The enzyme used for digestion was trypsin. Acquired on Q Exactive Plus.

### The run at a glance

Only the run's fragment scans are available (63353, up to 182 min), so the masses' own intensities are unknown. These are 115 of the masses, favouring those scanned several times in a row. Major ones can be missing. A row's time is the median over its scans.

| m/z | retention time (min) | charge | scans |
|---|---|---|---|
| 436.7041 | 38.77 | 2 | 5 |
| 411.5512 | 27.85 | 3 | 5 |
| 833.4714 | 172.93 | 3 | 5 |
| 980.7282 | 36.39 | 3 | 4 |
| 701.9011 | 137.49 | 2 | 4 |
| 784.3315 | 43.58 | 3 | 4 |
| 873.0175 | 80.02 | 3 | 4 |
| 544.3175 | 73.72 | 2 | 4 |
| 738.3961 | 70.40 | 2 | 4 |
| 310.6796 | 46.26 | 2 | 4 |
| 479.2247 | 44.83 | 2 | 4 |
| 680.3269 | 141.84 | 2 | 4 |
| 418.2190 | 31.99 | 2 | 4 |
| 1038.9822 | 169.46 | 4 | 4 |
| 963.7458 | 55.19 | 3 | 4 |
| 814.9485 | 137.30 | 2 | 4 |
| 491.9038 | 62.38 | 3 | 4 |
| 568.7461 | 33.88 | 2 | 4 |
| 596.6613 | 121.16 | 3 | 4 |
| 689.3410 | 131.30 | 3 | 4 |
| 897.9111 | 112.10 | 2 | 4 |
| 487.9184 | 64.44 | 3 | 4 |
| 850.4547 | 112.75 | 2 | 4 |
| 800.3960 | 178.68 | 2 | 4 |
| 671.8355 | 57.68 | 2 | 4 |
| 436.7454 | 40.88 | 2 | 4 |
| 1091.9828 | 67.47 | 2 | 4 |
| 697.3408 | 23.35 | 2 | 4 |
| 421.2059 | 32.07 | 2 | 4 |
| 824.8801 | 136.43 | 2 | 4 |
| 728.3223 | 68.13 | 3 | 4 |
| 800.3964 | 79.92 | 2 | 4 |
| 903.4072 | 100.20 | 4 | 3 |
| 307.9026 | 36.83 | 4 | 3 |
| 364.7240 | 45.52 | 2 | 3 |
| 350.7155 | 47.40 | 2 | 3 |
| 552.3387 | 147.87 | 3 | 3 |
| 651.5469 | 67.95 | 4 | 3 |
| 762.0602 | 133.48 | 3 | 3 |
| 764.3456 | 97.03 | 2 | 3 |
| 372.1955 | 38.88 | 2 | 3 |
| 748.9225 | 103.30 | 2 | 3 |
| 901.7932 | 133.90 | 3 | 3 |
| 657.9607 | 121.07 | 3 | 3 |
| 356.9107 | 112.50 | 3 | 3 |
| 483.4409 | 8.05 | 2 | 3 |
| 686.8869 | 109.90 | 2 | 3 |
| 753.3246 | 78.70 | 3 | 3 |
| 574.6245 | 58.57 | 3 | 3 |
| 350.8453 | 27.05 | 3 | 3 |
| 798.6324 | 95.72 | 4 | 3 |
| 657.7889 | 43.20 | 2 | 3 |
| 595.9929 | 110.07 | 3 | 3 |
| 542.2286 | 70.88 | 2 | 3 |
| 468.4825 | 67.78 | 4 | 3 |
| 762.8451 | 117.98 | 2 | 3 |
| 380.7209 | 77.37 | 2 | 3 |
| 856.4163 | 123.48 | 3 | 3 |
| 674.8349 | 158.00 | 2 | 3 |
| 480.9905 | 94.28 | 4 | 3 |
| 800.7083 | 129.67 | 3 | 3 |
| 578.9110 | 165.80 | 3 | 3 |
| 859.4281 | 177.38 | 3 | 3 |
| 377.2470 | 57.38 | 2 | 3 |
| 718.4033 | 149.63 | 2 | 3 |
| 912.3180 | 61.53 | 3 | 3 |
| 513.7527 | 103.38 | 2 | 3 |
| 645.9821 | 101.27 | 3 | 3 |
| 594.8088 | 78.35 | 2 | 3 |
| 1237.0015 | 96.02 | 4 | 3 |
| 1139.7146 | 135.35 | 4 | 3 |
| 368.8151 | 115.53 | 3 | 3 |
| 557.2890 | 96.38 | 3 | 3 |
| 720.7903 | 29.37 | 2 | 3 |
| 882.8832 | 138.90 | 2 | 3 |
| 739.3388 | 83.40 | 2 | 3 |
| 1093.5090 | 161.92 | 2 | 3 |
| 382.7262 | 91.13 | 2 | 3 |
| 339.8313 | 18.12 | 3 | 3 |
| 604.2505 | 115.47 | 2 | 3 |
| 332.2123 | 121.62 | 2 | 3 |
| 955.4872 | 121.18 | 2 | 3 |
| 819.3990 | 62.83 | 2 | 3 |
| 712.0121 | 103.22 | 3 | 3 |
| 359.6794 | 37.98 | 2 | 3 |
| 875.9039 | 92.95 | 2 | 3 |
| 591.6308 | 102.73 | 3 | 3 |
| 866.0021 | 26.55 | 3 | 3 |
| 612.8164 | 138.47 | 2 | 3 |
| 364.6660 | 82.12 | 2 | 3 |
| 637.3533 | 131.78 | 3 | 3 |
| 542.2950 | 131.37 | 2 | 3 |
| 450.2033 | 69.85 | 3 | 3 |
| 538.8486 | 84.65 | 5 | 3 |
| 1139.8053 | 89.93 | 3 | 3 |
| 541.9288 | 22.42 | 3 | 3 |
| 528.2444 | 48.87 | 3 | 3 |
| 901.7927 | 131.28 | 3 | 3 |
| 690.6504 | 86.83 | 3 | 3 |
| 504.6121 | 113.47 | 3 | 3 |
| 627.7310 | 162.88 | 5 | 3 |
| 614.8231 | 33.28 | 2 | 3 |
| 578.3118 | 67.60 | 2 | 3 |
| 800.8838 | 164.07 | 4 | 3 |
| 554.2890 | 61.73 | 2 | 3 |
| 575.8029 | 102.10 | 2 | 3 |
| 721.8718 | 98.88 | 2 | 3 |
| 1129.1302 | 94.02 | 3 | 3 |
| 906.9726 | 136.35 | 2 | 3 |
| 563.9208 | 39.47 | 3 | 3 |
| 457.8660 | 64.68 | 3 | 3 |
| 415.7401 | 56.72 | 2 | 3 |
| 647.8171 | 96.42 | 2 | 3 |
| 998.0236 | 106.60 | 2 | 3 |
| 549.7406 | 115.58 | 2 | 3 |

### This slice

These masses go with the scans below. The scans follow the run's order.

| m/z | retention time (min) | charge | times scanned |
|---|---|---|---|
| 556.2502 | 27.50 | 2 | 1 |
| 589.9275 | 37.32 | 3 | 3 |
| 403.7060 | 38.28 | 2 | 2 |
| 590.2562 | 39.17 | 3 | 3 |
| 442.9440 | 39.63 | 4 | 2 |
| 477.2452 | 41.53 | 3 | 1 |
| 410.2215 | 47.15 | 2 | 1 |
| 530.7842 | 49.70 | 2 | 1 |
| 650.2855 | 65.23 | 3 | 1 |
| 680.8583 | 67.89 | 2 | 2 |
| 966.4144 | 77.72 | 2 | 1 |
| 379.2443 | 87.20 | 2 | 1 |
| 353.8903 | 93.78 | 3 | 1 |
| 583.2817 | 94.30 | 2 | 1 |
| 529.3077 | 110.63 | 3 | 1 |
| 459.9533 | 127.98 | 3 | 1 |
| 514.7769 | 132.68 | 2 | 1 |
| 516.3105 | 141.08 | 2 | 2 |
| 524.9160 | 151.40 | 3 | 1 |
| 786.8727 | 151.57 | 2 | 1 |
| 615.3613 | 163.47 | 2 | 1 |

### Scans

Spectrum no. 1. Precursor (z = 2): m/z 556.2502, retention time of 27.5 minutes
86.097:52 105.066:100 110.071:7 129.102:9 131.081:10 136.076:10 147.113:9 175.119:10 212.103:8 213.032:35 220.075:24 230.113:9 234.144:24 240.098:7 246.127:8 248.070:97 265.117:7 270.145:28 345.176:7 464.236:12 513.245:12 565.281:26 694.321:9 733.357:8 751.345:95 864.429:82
Peptide candidates:
* SC(cam)LGETTESK, 99%
Annotated peaks:
86.097 52 Imm-L/I
105.066 100 ?
110.071 7 ?
129.102 9 y1-H2O
131.081 10 ?
136.076 10 ?
147.113 9 y1
175.119 10 ?
212.103 8 ?
213.032 35 ?
220.075 24 a2
230.113 9 ?
234.144 24 y2
240.098 7 ?
246.127 8 ?
248.070 97 b2
265.117 7 ?
270.145 28 ?
345.176 7 y3-H2O
464.236 12 y4
513.245 12 ?
565.281 26 y5
694.321 9 y6
733.357 8 ?
751.345 95 y7
864.429 82 y8

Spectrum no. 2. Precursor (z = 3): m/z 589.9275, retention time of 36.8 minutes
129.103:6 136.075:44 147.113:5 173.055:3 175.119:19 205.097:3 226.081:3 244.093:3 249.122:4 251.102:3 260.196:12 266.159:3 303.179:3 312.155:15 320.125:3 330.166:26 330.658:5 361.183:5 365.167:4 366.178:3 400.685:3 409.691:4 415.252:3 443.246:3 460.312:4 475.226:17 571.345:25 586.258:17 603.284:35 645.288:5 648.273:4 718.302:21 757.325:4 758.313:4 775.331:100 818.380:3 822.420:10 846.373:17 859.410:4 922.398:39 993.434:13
Peptide candidates:
* HKDGSYSAFGDQNGER, 98%
Annotated peaks:
129.103 6 ?
136.075 44 Imm-Y
147.113 5 ?
173.055 3 int. DG
175.119 19 y1
205.097 3 int. FG
226.081 3 ?
244.093 3 int. DQ
249.122 4 ?
251.102 3 int. SY
260.196 12 ?
266.159 3 b2
303.179 3 ?
312.155 15 ?
320.125 3 int. FGD
330.166 26 ?
330.658 5 ?
361.183 5 y3
365.167 4 ?
366.178 3 ?
400.685 3 ?
409.691 4 ?
415.252 3 ?
443.246 3 ?
460.312 4 ?
475.226 17 y4
571.345 25 ?
586.258 17 y5-NH3
603.284 35 y5
645.288 5 ?
648.273 4 ?
718.302 21 y6
757.325 4 b7-H2O
758.313 4 b7-NH3
775.331 100 b7
818.380 3 a8
822.420 10 ?
846.373 17 b8
859.410 4 ?
922.398 39 y8
993.434 13 b9

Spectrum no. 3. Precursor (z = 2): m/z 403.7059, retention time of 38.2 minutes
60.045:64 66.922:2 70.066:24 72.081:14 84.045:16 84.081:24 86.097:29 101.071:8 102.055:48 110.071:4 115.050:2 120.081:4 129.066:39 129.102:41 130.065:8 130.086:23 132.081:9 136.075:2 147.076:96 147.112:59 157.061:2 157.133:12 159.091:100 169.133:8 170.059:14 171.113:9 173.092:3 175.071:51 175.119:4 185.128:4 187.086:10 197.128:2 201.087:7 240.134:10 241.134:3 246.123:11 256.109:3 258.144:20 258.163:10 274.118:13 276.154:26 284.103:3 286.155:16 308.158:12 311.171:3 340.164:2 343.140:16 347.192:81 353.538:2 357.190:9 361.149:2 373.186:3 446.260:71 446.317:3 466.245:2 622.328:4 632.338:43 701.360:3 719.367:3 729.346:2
Peptide candidates:
* SSWVAEK, 99%
Annotated peaks:
60.045 64 a1
66.922 2 ?
70.066 24 ?
72.081 14 Imm-V
84.045 16 Imm-E-H2O
84.081 24 Imm-K-NH3
86.097 29 ?
101.071 8 ?
102.055 48 Imm-E
110.071 4 ?
115.050 2 ?
120.081 4 ?
129.066 39 ?
129.102 41 y1-H2O
130.065 8 ?
130.086 23 y1-NH3
132.081 9 ?
136.075 2 ?
147.076 96 a2
147.112 59 y1
157.061 2 b2-H2O
157.133 12 ?
159.091 100 Imm-W
169.133 8 ?
170.059 14 ?
171.113 9 int. VA
173.092 3 int. AE-CO
175.071 51 b2
175.119 4 ?
185.128 4 ?
187.086 10 ?
197.128 2 ?
201.087 7 int. AE
240.134 10 ?
241.134 3 ?
246.123 11 int. SW-CO
256.109 3 int. SW-H2O
258.144 20 y2-H2O
258.163 10 ?
274.118 13 int. SW
276.154 26 y2
284.103 3 ?
286.155 16 int. WV
308.158 12 y5-NH3++
311.171 3 ?
340.164 2 ?
343.140 16 b3-H2O
347.192 81 y3
353.538 2 ?
357.190 9 int. WVA
361.149 2 b3
373.186 3 int. SWV
446.260 71 y4
446.317 3 ?
466.245 2 ?
622.328 4 ?
632.338 43 y5
701.360 3 y6-H2O
719.367 3 y6
729.346 2 ?

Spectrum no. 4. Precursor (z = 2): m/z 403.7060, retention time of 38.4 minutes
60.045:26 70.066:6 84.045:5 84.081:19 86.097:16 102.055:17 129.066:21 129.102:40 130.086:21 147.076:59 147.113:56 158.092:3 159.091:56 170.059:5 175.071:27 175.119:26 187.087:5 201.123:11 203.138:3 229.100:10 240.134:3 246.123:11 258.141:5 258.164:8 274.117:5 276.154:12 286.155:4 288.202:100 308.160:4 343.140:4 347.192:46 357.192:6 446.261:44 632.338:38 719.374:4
The same precursor as scan 3 and at about the same time. The peaks in common include scan 3's b2, y1, y2, y3, y4, y5 and y6.
Peptide candidates:
* SSWVAEK, 99%
Annotated peaks:
60.045 26 a1
70.066 6 ?
84.045 5 Imm-E-H2O
84.081 19 Imm-K-NH3
86.097 16 ?
102.055 17 Imm-E
129.066 21 ?
129.102 40 y1-H2O
130.086 21 y1-NH3
147.076 59 a2
147.113 56 y1
158.092 3 ?
159.091 56 Imm-W
170.059 5 ?
175.071 27 b2
175.119 26 ?
187.087 5 ?
201.123 11 ?
203.138 3 ?
229.100 10 ?
240.134 3 ?
246.123 11 int. SW-CO
258.141 5 y2-H2O
258.164 8 ?
274.117 5 int. SW
276.154 12 y2
286.155 4 int. WV
288.202 100 ?
308.160 4 y5-NH3++
343.140 4 b3-H2O
347.192 46 y3
357.192 6 int. WVA
446.261 44 y4
632.338 38 y5
719.374 4 y6

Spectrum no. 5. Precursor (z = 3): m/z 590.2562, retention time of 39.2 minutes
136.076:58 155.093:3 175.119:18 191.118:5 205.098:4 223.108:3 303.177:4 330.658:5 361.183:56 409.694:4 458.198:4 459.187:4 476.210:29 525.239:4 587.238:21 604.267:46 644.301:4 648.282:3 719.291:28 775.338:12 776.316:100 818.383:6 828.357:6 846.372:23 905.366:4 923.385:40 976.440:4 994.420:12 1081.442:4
Relative to scan 2, this peptide measures about 0.99 Da heavier. Recurring here: scan 2's b7, b8, y1 and y3. Moved by the same mass: that scan's y4 to 476.210, y5 to 604.267, y6 to 719.291, y8 to 923.385.
Peptide candidates:
* HKDGSYSAFGDQN(deam)GER, 98%
Annotated peaks:
136.076 58 Imm-Y
155.093 3 ?
175.119 18 y1
191.118 5 ?
205.098 4 int. FG
223.108 3 ?
303.177 4 ?
330.658 5 ?
361.183 56 y3
409.694 4 ?
458.198 4 y4-H2O
459.187 4 y4-NH3
476.210 29 y4
525.239 4 b5
587.238 21 y5-NH3
604.267 46 y5
644.301 4 ?
648.282 3 ?
719.291 28 y6
775.338 12 b7
776.316 100 y7
818.383 6 a8
828.357 6 b8-H2O
846.372 23 b8
905.366 4 y8-H2O
923.385 40 y8
976.440 4 ?
994.420 12 y9
1081.442 4 y10

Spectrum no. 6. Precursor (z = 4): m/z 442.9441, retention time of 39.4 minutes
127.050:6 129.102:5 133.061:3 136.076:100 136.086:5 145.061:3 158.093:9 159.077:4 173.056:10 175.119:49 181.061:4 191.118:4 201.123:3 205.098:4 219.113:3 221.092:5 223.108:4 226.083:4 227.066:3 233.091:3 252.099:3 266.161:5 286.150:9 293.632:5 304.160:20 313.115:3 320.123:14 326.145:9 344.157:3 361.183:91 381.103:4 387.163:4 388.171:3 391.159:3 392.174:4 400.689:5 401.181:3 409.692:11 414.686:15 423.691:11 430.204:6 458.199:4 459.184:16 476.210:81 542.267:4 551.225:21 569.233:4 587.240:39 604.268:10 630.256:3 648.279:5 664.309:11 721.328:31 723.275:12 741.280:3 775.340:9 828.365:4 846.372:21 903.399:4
The same neutral mass as scan 5, at another charge and at about the same time. The peaks in common include that scan's b7, b8, y1, y3, y4 and y5.
Peptide candidates:
* HKDGSYSAFGDQN(deam)GER, 70%
* another sequence or form, 30%
Annotated peaks:
127.050 6 int. GS-H2O
129.102 5 ?
133.061 3 ?
136.076 100 Imm-Y
136.086 5 ?
145.061 3 int. GS
158.093 9 y1-NH3
159.077 4 int. SA
173.056 10 int. DG
175.119 49 y1
181.061 4 ?
191.118 4 int. AF-CO
201.123 3 ?
205.098 4 int. FG
219.113 3 int. AF
221.092 5 ?
223.108 4 ?
226.083 4 ?
227.066 3 ?
233.091 3 ?
252.099 3 ?
266.161 5 b2
286.150 9 y2-H2O
293.632 5 y5-H2O++
304.160 20 y2
313.115 3 ?
320.123 14 int. FGD
326.145 9 ?
344.157 3 y3-NH3
361.183 91 y3
381.103 4 ?
387.163 4 ?
388.171 3 b7++
391.159 3 int. AFGD
392.174 4 ?
400.689 5 ?
401.181 3 ?
409.692 11 ?
414.686 15 b8-H2O++
423.691 11 b8++
430.204 6 ?
458.199 4 y4-H2O
459.184 16 y4-NH3
476.210 81 y4
542.267 4 ?
551.225 21 ?
569.233 4 ?
587.240 39 y5-NH3
604.268 10 y5
630.256 3 ?
648.279 5 ?
664.309 11 ?
721.328 31 ?
723.275 12 ?
741.280 3 ?
775.340 9 b7
828.365 4 b8-H2O
846.372 21 b8
903.399 4 ?

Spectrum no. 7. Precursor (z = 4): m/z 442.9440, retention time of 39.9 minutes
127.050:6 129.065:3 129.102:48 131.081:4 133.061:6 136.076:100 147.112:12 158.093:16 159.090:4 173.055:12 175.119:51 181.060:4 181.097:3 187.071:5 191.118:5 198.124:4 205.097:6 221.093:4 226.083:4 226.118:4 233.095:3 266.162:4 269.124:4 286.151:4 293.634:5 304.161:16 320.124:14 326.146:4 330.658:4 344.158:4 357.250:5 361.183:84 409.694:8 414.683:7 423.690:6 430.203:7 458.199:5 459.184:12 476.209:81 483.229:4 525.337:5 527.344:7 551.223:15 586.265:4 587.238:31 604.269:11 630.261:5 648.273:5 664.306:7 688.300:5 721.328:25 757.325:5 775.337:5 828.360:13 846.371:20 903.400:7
Same neutral mass as scan 5, at another charge. Shared peaks include that scan's b7, b8, y1, y3, y4 and y5.
Peptide candidates:
* HKDGSYSAFGDQN(deam)GER, 80%
* another sequence or form, 20%
Annotated peaks:
127.050 6 ?
129.065 3 ?
129.102 48 ?
131.081 4 ?
133.061 6 ?
136.076 100 Imm-Y
147.112 12 ?
158.093 16 y1-NH3
159.090 4 ?
173.055 12 int. DG
175.119 51 y1
181.060 4 ?
181.097 3 y3++
187.071 5 int. GE
191.118 5 ?
198.124 4 ?
205.097 6 int. FG
221.093 4 ?
226.083 4 ?
226.118 4 ?
233.095 3 ?
266.162 4 b2
269.124 4 ?
286.151 4 y2-H2O
293.634 5 y5-H2O++
304.161 16 y2
320.124 14 int. FGD
326.146 4 ?
330.658 4 ?
344.158 4 y3-NH3
357.250 5 ?
361.183 84 y3
409.694 8 ?
414.683 7 b8-H2O++
423.690 6 b8++
430.203 7 ?
458.199 5 y4-H2O
459.184 12 y4-NH3
476.209 81 y4
483.229 4 ?
525.337 5 ?
527.344 7 ?
551.223 15 ?
586.265 4 ?
587.238 31 y5-NH3
604.269 11 y5
630.261 5 ?
648.273 5 ?
664.306 7 ?
688.300 5 b6
721.328 25 ?
757.325 5 b7-H2O
775.337 5 b7
828.360 13 b8-H2O
846.371 20 b8
903.400 7 ?

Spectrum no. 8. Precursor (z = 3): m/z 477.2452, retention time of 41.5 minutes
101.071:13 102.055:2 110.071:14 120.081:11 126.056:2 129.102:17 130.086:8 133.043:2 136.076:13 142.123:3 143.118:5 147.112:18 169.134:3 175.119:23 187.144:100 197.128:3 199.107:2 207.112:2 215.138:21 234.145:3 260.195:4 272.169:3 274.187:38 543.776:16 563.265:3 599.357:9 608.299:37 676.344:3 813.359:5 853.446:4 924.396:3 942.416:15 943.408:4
Peptide candidates:
* TLEGC(cam)NRPVEVR, 90%
Annotated peaks:
101.071 13 ?
102.055 2 Imm-E
110.071 14 ?
120.081 11 ?
126.056 2 ?
129.102 17 ?
130.086 8 ?
133.043 2 Imm-C(cam)
136.076 13 ?
142.123 3 ?
143.118 5 ?
147.112 18 ?
169.134 3 ?
175.119 23 y1
187.144 100 a2
197.128 3 b2-H2O
199.107 2 ?
207.112 2 ?
215.138 21 b2
234.145 3 ?
260.195 4 ?
272.169 3 ?
274.187 38 y2
543.776 16 y9++
563.265 3 ?
599.357 9 y5
608.299 37 y10++
676.344 3 ?
813.359 5 ?
853.446 4 ?
924.396 3 ?
942.416 15 ?
943.408 4 ?

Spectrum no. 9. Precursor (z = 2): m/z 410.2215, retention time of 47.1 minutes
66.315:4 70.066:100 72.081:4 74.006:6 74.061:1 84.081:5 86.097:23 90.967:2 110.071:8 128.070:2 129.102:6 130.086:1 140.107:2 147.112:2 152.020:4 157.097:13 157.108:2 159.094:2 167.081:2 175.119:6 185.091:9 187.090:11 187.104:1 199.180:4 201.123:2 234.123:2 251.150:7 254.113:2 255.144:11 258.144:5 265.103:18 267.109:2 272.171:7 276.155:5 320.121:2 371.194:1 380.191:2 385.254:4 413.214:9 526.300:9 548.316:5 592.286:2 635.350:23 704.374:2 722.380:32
Peptide candidates:
* PSSYLPR, 99%
Annotated peaks:
66.315 4 ?
70.066 100 Imm-P
72.081 4 ?
74.006 6 ?
74.061 1 ?
84.081 5 ?
86.097 23 Imm-L/I
90.967 2 ?
110.071 8 ?
128.070 2 ?
129.102 6 ?
130.086 1 ?
140.107 2 ?
147.112 2 ?
152.020 4 ?
157.097 13 a2
157.108 2 y1-H2O
159.094 2 ?
167.081 2 b2-H2O
175.119 6 y1
185.091 9 b2
187.090 11 ?
187.104 1 ?
199.180 4 ?
201.123 2 ?
234.123 2 ?
251.150 7 ?
254.113 2 b3-H2O
255.144 11 y2-NH3
258.144 5 ?
265.103 18 ?
267.109 2 ?
272.171 7 y2
276.155 5 ?
320.121 2 ?
371.194 1 ?
380.191 2 ?
385.254 4 y3
413.214 9 ?
526.300 9 ?
548.316 5 y4
592.286 2 ?
635.350 23 y5
704.374 2 y6-H2O
722.380 32 y6

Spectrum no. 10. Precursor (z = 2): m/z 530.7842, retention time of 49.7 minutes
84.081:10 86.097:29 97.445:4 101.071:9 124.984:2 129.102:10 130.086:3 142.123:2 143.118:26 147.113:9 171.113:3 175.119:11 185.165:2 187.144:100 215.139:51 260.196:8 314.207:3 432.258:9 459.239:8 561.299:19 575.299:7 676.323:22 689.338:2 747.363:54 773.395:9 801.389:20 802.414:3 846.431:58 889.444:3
Peptide candidates:
* TLVADESVAR, 99%
Annotated peaks:
84.081 10 ?
86.097 29 Imm-L/I
97.445 4 ?
101.071 9 ?
124.984 2 ?
129.102 10 ?
130.086 3 ?
142.123 2 ?
143.118 26 int. VA-CO
147.113 9 ?
171.113 3 int. VA
175.119 11 y1
185.165 2 ?
187.144 100 a2
215.139 51 b2
260.196 8 ?
314.207 3 b3
432.258 9 y4
459.239 8 ?
561.299 19 y5
575.299 7 ?
676.323 22 y6
689.338 2 ?
747.363 54 y7
773.395 9 ?
801.389 20 ?
802.414 3 ?
846.431 58 y8
889.444 3 ?

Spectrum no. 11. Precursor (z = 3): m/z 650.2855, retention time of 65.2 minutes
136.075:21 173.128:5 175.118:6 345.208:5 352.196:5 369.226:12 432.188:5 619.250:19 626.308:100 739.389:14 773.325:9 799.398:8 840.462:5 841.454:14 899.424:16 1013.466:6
Peptide candidates:
* C(cam)KNTDPGYNC(cam)LPC(cam)PPR, 99%
Annotated peaks:
136.075 21 Imm-Y
173.128 5 ?
175.118 6 y1
345.208 5 ?
352.196 5 y3-NH3
369.226 12 y3
432.188 5 int. PGYN
619.250 19 b5
626.308 100 y5
739.389 14 y6
773.325 9 b7
799.398 8 ?
840.462 5 ?
841.454 14 ?
899.424 16 y7
1013.466 6 y8

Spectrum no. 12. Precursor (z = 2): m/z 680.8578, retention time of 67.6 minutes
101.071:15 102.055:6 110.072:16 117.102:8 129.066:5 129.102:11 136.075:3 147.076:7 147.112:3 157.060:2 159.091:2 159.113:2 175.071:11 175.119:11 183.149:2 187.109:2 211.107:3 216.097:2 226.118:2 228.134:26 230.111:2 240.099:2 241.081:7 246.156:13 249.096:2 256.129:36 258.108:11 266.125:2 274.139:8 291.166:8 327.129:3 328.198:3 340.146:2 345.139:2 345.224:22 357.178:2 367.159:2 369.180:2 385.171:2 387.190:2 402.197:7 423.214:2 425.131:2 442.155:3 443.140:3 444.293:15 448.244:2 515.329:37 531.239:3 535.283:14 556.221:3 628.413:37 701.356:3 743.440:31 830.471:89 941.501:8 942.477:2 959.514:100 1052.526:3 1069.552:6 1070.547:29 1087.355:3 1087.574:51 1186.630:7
Peptide candidates:
* SSVQESDIAVVAR, 99%
Annotated peaks:
101.071 15 Imm-Q
102.055 6 Imm-E
110.072 16 ?
117.102 8 ?
129.066 5 ?
129.102 11 ?
136.075 3 ?
147.076 7 a2
147.112 3 ?
157.060 2 b2-H2O
159.091 2 ?
159.113 2 int. SV-CO
175.071 11 b2
175.119 11 y1
183.149 2 ?
187.109 2 int. SV
211.107 3 ?
216.097 2 ?
226.118 2 ?
228.134 26 int. VQ
230.111 2 int. QE-CO
240.099 2 int. QE-H2O
241.081 7 ?
246.156 13 y2
249.096 2 ?
256.129 36 b3-H2O
258.108 11 int. QE
266.125 2 ?
274.139 8 b3
291.166 8 ?
327.129 3 int. QES-H2O
328.198 3 y3-NH3
340.146 2 ?
345.139 2 int. QES
345.224 22 y3
357.178 2 int. VQE
367.159 2 ?
369.180 2 ?
385.171 2 b4-NH3
387.190 2 int. SDIA
402.197 7 b4
423.214 2 ?
425.131 2 ?
442.155 3 ?
443.140 3 ?
444.293 15 y4
448.244 2 ?
515.329 37 y5
531.239 3 b5
535.283 14 y10-H2O++
556.221 3 ?
628.413 37 y6
701.356 3 ?
743.440 31 y7
830.471 89 y8
941.501 8 y9-H2O
942.477 2 ?
959.514 100 y9
1052.526 3 ?
1069.552 6 y10-H2O
1070.547 29 y10-NH3
1087.355 3 ?
1087.574 51 y10
1186.630 7 y11

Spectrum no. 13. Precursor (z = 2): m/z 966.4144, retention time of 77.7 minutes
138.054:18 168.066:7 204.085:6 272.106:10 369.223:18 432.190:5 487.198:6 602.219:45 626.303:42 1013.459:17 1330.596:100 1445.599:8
Peptide candidates:
* C(pyrocam)KNTDPGYNC(cam)LPC(cam)PPR, 40%
* another sequence or form, 60%
Annotated peaks:
138.054 18 ?
168.066 7 ?
204.085 6 ?
272.106 10 b2
369.223 18 y3
432.190 5 ?
487.198 6 b4
602.219 45 b5
626.303 42 y5
1013.459 17 y8
1330.596 100 y11
1445.599 8 ?

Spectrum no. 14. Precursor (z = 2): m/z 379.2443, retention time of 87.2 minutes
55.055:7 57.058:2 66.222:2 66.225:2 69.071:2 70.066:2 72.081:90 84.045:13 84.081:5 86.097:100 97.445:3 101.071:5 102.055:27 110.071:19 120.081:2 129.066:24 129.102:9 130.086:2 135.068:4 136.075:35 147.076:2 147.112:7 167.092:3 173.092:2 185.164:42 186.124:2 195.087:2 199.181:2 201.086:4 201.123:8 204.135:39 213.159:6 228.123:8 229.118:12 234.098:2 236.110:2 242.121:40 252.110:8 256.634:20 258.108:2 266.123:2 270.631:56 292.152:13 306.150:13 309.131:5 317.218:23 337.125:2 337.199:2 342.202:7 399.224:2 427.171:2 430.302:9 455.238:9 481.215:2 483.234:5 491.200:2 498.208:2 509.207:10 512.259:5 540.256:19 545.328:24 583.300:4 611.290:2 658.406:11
Peptide candidates:
* VLDILGK, 98%
Annotated peaks:
55.055 7 ?
57.058 2 ?
66.222 2 ?
66.225 2 ?
69.071 2 ?
70.066 2 ?
72.081 90 Imm-V
84.045 13 ?
84.081 5 Imm-K-NH3
86.097 100 Imm-L/I
97.445 3 ?
101.071 5 ?
102.055 27 ?
110.071 19 ?
120.081 2 ?
129.066 24 ?
129.102 9 y1-H2O
130.086 2 y1-NH3
135.068 4 ?
136.075 35 ?
147.076 2 ?
147.112 7 y1
167.092 3 ?
173.092 2 ?
185.164 42 a2
186.124 2 y2-H2O
195.087 2 ?
199.181 2 ?
201.086 4 ?
201.123 8 int. LD-CO
204.135 39 y2
213.159 6 b2
228.123 8 ?
229.118 12 int. LD
234.098 2 ?
236.110 2 ?
242.121 40 ?
252.110 8 ?
256.634 20 ?
258.108 2 ?
266.123 2 ?
270.631 56 ?
292.152 13 ?
306.150 13 ?
309.131 5 ?
317.218 23 y3
337.125 2 ?
337.199 2 ?
342.202 7 int. LDI
399.224 2 int. DILG
427.171 2 ?
430.302 9 y4
455.238 9 ?
481.215 2 ?
483.234 5 ?
491.200 2 ?
498.208 2 ?
509.207 10 ?
512.259 5 ?
540.256 19 ?
545.328 24 y5
583.300 4 ?
611.290 2 ?
658.406 11 y6

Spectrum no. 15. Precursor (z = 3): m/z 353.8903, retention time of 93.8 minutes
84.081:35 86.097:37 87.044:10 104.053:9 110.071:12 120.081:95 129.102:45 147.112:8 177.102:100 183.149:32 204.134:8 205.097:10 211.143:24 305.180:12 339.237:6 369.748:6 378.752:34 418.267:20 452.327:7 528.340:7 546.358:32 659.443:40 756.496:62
Peptide candidates:
* VGFPLKLTGK, 99%
Annotated peaks:
84.081 35 Imm-K-NH3
86.097 37 Imm-L/I
87.044 10 ?
104.053 9 ?
110.071 12 ?
120.081 95 Imm-F
129.102 45 a2
147.112 8 y1
177.102 100 int. GF-CO
183.149 32 int. PL-CO
204.134 8 y2
205.097 10 int. GF
211.143 24 int. PL
305.180 12 y3
339.237 6 int. PLK
369.748 6 y7-H2O++
378.752 34 y7++
418.267 20 y4
452.327 7 ?
528.340 7 ?
546.358 32 y5
659.443 40 y6
756.496 62 y7

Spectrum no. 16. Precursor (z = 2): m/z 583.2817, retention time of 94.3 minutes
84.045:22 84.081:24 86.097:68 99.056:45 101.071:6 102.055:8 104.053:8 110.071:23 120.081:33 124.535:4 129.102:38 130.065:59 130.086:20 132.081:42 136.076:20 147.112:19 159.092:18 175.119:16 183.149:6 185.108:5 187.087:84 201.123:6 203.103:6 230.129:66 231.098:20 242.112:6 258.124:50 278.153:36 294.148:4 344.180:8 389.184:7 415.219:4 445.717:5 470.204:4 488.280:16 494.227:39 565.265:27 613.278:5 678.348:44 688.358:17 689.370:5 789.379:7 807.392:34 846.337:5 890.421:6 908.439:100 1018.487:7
Peptide candidates:
* AWTELASEMK, 99%
Annotated peaks:
84.045 22 Imm-E-H2O
84.081 24 Imm-K-NH3
86.097 68 Imm-L/I
99.056 45 ?
101.071 6 ?
102.055 8 Imm-E
104.053 8 Imm-M
110.071 23 ?
120.081 33 ?
124.535 4 ?
129.102 38 y1-H2O
130.065 59 ?
130.086 20 y1-NH3
132.081 42 ?
136.076 20 ?
147.112 19 y1
159.092 18 Imm-W
175.119 16 ?
183.149 6 ?
185.108 5 ?
187.087 84 ?
201.123 6 ?
203.103 6 int. TE-CO
230.129 66 a2
231.098 20 int. TE
242.112 6 ?
258.124 50 b2
278.153 36 y2
294.148 4 ?
344.180 8 int. TEL
389.184 7 y3-H2O
415.219 4 int. TELA
445.717 5 y8-H2O++
470.204 4 b4-H2O
488.280 16 ?
494.227 39 y4
565.265 27 y5
613.278 5 ?
678.348 44 y6
688.358 17 ?
689.370 5 ?
789.379 7 y7-H2O
807.392 34 y7
846.337 5 ?
890.421 6 y8-H2O
908.439 100 y8
1018.487 7 ?

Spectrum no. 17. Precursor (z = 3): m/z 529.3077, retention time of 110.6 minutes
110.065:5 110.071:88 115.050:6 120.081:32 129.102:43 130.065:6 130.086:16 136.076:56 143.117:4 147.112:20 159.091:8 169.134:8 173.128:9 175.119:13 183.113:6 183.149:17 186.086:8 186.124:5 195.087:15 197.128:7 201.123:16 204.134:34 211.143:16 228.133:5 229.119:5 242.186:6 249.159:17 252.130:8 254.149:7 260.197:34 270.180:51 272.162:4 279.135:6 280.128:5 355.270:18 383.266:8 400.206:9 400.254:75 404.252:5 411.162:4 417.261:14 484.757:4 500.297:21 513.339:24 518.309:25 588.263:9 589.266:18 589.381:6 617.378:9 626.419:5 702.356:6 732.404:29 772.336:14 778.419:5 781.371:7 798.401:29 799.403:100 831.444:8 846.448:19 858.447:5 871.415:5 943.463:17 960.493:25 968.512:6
Peptide candidates:
* RIFTVDNNLLPVGK, 99%
Annotated peaks:
110.065 5 ?
110.071 88 ?
115.050 6 ?
120.081 32 Imm-F
129.102 43 y1-H2O
130.065 6 ?
130.086 16 y1-NH3
136.076 56 ?
143.117 4 ?
147.112 20 y1
159.091 8 ?
169.134 8 ?
173.128 9 ?
175.119 13 ?
183.113 6 ?
183.149 17 ?
186.086 8 ?
186.124 5 y2-H2O
195.087 15 ?
197.128 7 ?
201.123 16 ?
204.134 34 y2
211.143 16 ?
228.133 5 ?
229.119 5 ?
242.186 6 ?
249.159 17 ?
252.130 8 ?
254.149 7 int. PVG
260.197 34 ?
270.180 51 ?
272.162 4 ?
279.135 6 ?
280.128 5 ?
355.270 18 ?
383.266 8 ?
400.206 9 ?
400.254 75 y4
404.252 5 ?
411.162 4 ?
417.261 14 b3
484.757 4 ?
500.297 21 b4-H2O
513.339 24 y5
518.309 25 b4
588.263 9 ?
589.266 18 ?
589.381 6 a5
617.378 9 b5
626.419 5 y6
702.356 6 ?
732.404 29 b6
772.336 14 ?
778.419 5 ?
781.371 7 ?
798.401 29 ?
799.403 100 ?
831.444 8 ?
846.448 19 b7
858.447 5 ?
871.415 5 ?
943.463 17 b8-NH3
960.493 25 b8
968.512 6 ?

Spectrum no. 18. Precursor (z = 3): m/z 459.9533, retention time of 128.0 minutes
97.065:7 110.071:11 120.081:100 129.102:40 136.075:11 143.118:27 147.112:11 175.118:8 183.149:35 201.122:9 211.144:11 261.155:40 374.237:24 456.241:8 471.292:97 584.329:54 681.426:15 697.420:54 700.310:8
Peptide candidates:
* KINIDIPLPLGGK, 99%
Annotated peaks:
97.065 7 ?
110.071 11 ?
120.081 100 ?
129.102 40 y1-H2O
136.075 11 ?
143.118 27 ?
147.112 11 y1
175.118 8 ?
183.149 35 int. IP-CO
201.122 9 ?
211.144 11 int. IP
261.155 40 y3
374.237 24 y4
456.241 8 int. INID
471.292 97 y5
584.329 54 b5
681.426 15 y7
697.420 54 b6
700.310 8 ?

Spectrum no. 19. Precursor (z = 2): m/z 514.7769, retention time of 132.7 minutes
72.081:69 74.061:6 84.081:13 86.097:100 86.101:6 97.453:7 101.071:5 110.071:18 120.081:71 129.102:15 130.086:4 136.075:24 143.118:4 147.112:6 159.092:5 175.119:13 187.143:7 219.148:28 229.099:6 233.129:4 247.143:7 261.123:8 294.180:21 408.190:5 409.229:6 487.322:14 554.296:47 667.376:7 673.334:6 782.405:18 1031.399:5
Peptide candidates:
* VFDIPYFK, 99%
Annotated peaks:
72.081 69 Imm-V
74.061 6 ?
84.081 13 Imm-K-NH3
86.097 100 Imm-L/I
86.101 6 ?
97.453 7 ?
101.071 5 ?
110.071 18 ?
120.081 71 Imm-F
129.102 15 y1-H2O
130.086 4 y1-NH3
136.075 24 Imm-Y
143.118 4 ?
147.112 6 y1
159.092 5 ?
175.119 13 ?
187.143 7 ?
219.148 28 a2
229.099 6 ?
233.129 4 int. PY-CO
247.143 7 b2
261.123 8 int. PY
294.180 21 y2
408.190 5 int. PYF
409.229 6 ?
487.322 14 ?
554.296 47 y4
667.376 7 y5
673.334 6 ?
782.405 18 y6
1031.399 5 ?

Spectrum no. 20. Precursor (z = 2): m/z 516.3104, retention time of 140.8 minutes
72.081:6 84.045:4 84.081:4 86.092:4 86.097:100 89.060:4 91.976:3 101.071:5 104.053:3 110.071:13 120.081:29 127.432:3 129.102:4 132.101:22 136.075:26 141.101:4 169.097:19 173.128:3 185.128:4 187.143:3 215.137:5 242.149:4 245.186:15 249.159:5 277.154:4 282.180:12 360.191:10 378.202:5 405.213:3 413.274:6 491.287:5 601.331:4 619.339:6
Peptide candidates:
* LTYLQPALL, 99%
Annotated peaks:
72.081 6 ?
84.045 4 Imm-Q-NH3
84.081 4 ?
86.092 4 ?
86.097 100 Imm-L/I
89.060 4 ?
91.976 3 ?
101.071 5 Imm-Q
104.053 3 ?
110.071 13 ?
120.081 29 ?
127.432 3 ?
129.102 4 ?
132.101 22 y1
136.075 26 Imm-Y
141.101 4 int. PA-CO
169.097 19 int. PA
173.128 3 ?
185.128 4 int. AL
187.143 3 a2
215.137 5 b2
242.149 4 int. LQ
245.186 15 y2
249.159 5 int. YL-CO
277.154 4 int. YL
282.180 12 int. PAL
360.191 10 b3-H2O
378.202 5 b3
405.213 3 int. YLQ
413.274 6 y4
491.287 5 b4
601.331 4 b5-H2O
619.339 6 b5

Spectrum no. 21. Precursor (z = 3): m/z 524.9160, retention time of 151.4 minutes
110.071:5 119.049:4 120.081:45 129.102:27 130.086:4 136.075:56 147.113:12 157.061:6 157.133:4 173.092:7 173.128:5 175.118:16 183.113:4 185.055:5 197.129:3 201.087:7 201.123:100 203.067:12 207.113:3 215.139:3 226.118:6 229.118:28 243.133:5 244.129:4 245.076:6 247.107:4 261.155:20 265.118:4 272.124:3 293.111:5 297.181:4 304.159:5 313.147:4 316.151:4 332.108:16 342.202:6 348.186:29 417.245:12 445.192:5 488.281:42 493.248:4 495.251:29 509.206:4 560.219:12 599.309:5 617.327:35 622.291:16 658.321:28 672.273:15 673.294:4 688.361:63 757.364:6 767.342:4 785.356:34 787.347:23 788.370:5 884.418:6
Peptide candidates:
* DIISDEIEYFSNK, 90%
Annotated peaks:
110.071 5 ?
119.049 4 ?
120.081 45 Imm-F
129.102 27 y1-H2O
130.086 4 y1-NH3
136.075 56 Imm-Y
147.113 12 y1
157.061 6 ?
157.133 4 ?
173.092 7 ?
173.128 5 ?
175.118 16 ?
183.113 4 ?
185.055 5 int. SD-H2O
197.129 3 ?
201.087 7 ?
201.123 100 a2
203.067 12 int. SD
207.113 3 ?
215.139 3 int. EI-CO
226.118 6 ?
229.118 28 b2
243.133 5 int. EI
244.129 4 y2-NH3
245.076 6 int. DE
247.107 4 ?
261.155 20 y2
265.118 4 int. EY-CO
272.124 3 ?
293.111 5 int. EY
297.181 4 ?
304.159 5 ?
313.147 4 ?
316.151 4 int. ISD
332.108 16 int. SDE
342.202 6 b3
348.186 29 y3
417.245 12 ?
445.192 5 int. ISDE
488.281 42 ?
493.248 4 ?
495.251 29 y4
509.206 4 ?
560.219 12 ?
599.309 5 ?
617.327 35 ?
622.291 16 ?
658.321 28 y5
672.273 15 ?
673.294 4 ?
688.361 63 ?
757.364 6 ?
767.342 4 ?
785.356 34 ?
787.347 23 ?
788.370 5 ?
884.418 6 ?
Likely co-fragmented peptide: IGGHGAEYVAEALER, 3+, precursor 524.60. Ions: 175.118 [y1], 304.159 [y2], 417.245 [y3], 488.281 [y4], 493.248 [b6], 617.327 [y5], 622.291 [b7], 688.361 [y6], 785.356 [b8]

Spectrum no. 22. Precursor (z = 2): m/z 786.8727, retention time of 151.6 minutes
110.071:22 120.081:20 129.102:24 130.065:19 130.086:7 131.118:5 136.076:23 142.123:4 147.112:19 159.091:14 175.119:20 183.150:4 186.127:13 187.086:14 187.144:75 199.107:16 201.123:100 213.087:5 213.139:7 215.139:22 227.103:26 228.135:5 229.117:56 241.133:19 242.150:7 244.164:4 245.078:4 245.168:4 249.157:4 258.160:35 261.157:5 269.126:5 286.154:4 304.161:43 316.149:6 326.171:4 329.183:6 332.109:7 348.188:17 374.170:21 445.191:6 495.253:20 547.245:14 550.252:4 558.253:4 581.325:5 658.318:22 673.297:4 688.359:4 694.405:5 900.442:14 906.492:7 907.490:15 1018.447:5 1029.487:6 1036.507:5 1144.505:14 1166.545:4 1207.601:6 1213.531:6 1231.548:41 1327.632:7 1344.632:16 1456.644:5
The same neutral mass as scan 21, in a different charge state and at about the same time. Recurring here: that scan's b2, y1, y2, y3, y4 and y5.
Peptide candidates:
* DIISDEIEYFSNK, 99%
Annotated peaks:
110.071 22 ?
120.081 20 Imm-F
129.102 24 y1-H2O
130.065 19 ?
130.086 7 y1-NH3
131.118 5 ?
136.076 23 Imm-Y
142.123 4 ?
147.112 19 y1
159.091 14 ?
175.119 20 ?
183.150 4 ?
186.127 13 ?
187.086 14 ?
187.144 75 ?
199.107 16 ?
201.123 100 a2
213.087 5 ?
213.139 7 ?
215.139 22 ?
227.103 26 ?
228.135 5 ?
229.117 56 b2
241.133 19 ?
242.150 7 ?
244.164 4 ?
245.078 4 int. DE
245.168 4 ?
249.157 4 ?
258.160 35 ?
261.157 5 y2
269.126 5 ?
286.154 4 ?
304.161 43 ?
316.149 6 int. ISD
326.171 4 ?
329.183 6 ?
332.109 7 int. SDE
348.188 17 y3
374.170 21 ?
445.191 6 int. ISDE
495.253 20 y4
547.245 14 ?
550.252 4 ?
558.253 4 ?
581.325 5 ?
658.318 22 y5
673.297 4 b6
688.359 4 ?
694.405 5 ?
900.442 14 y7
906.492 7 ?
907.490 15 ?
1018.447 5 ?
1029.487 6 y8
1036.507 5 ?
1144.505 14 y9
1166.545 4 ?
1207.601 6 ?
1213.531 6 y10-H2O
1231.548 41 y10
1327.632 7 ?
1344.632 16 y11
1456.644 5 ?

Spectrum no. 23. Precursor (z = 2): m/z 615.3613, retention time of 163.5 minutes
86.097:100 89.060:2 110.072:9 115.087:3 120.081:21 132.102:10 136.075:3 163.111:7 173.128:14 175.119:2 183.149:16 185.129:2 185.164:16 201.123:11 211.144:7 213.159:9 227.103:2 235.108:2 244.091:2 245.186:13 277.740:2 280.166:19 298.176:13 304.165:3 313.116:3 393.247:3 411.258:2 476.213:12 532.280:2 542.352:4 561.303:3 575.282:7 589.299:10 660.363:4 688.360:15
Peptide candidates:
* VIGDFGVPISIL, 99%
Annotated peaks:
86.097 100 Imm-L/I
89.060 2 ?
110.072 9 ?
115.087 3 ?
120.081 21 Imm-F
132.102 10 y1
136.075 3 ?
163.111 7 ?
173.128 14 int. IS-CO
175.119 2 ?
183.149 16 int. PI-CO
185.129 2 ?
185.164 16 a2
201.123 11 int. IS
211.144 7 int. PI
213.159 9 b2
227.103 2 ?
235.108 2 ?
244.091 2 ?
245.186 13 y2
277.740 2 ?
280.166 19 int. PIS-H2O
298.176 13 int. PIS
304.165 3 int. FGV
313.116 3 ?
393.247 3 ?
411.258 2 int. PISI
476.213 12 ?
532.280 2 b5
542.352 4 y5
561.303 3 a6
575.282 7 ?
589.299 10 b6
660.363 4 ?
688.360 15 b7

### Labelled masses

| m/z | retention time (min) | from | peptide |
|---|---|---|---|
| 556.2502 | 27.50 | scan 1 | SC(cam)LGETTESK |
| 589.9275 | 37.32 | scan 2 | HKDGSYSAFGDQNGER |
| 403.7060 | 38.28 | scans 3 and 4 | SSWVAEK |
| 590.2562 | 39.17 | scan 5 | HKDGSYSAFGDQN(deam)GER |
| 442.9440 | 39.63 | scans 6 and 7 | HKDGSYSAFGDQN(deam)GER (uncertain) |
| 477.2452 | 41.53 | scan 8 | TLEGC(cam)NRPVEVR |
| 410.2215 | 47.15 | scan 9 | PSSYLPR |
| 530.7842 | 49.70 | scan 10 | TLVADESVAR |
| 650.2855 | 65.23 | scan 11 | C(cam)KNTDPGYNC(cam)LPC(cam)PPR |
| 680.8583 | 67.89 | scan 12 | SSVQESDIAVVAR |
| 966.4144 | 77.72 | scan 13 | C(pyrocam)KNTDPGYNC(cam)LPC(cam)PPR (only a guess) |
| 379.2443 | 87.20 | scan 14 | VLDILGK |
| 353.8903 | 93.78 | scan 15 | VGFPLKLTGK |
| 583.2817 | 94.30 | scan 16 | AWTELASEMK |
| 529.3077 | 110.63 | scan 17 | RIFTVDNNLLPVGK |
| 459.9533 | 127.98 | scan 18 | KINIDIPLPLGGK |
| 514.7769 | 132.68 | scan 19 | VFDIPYFK |
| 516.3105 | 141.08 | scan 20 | LTYLQPALL |
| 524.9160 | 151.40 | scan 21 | DIISDEIEYFSNK |
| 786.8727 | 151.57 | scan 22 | DIISDEIEYFSNK |
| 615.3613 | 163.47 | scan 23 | VIGDFGVPISIL |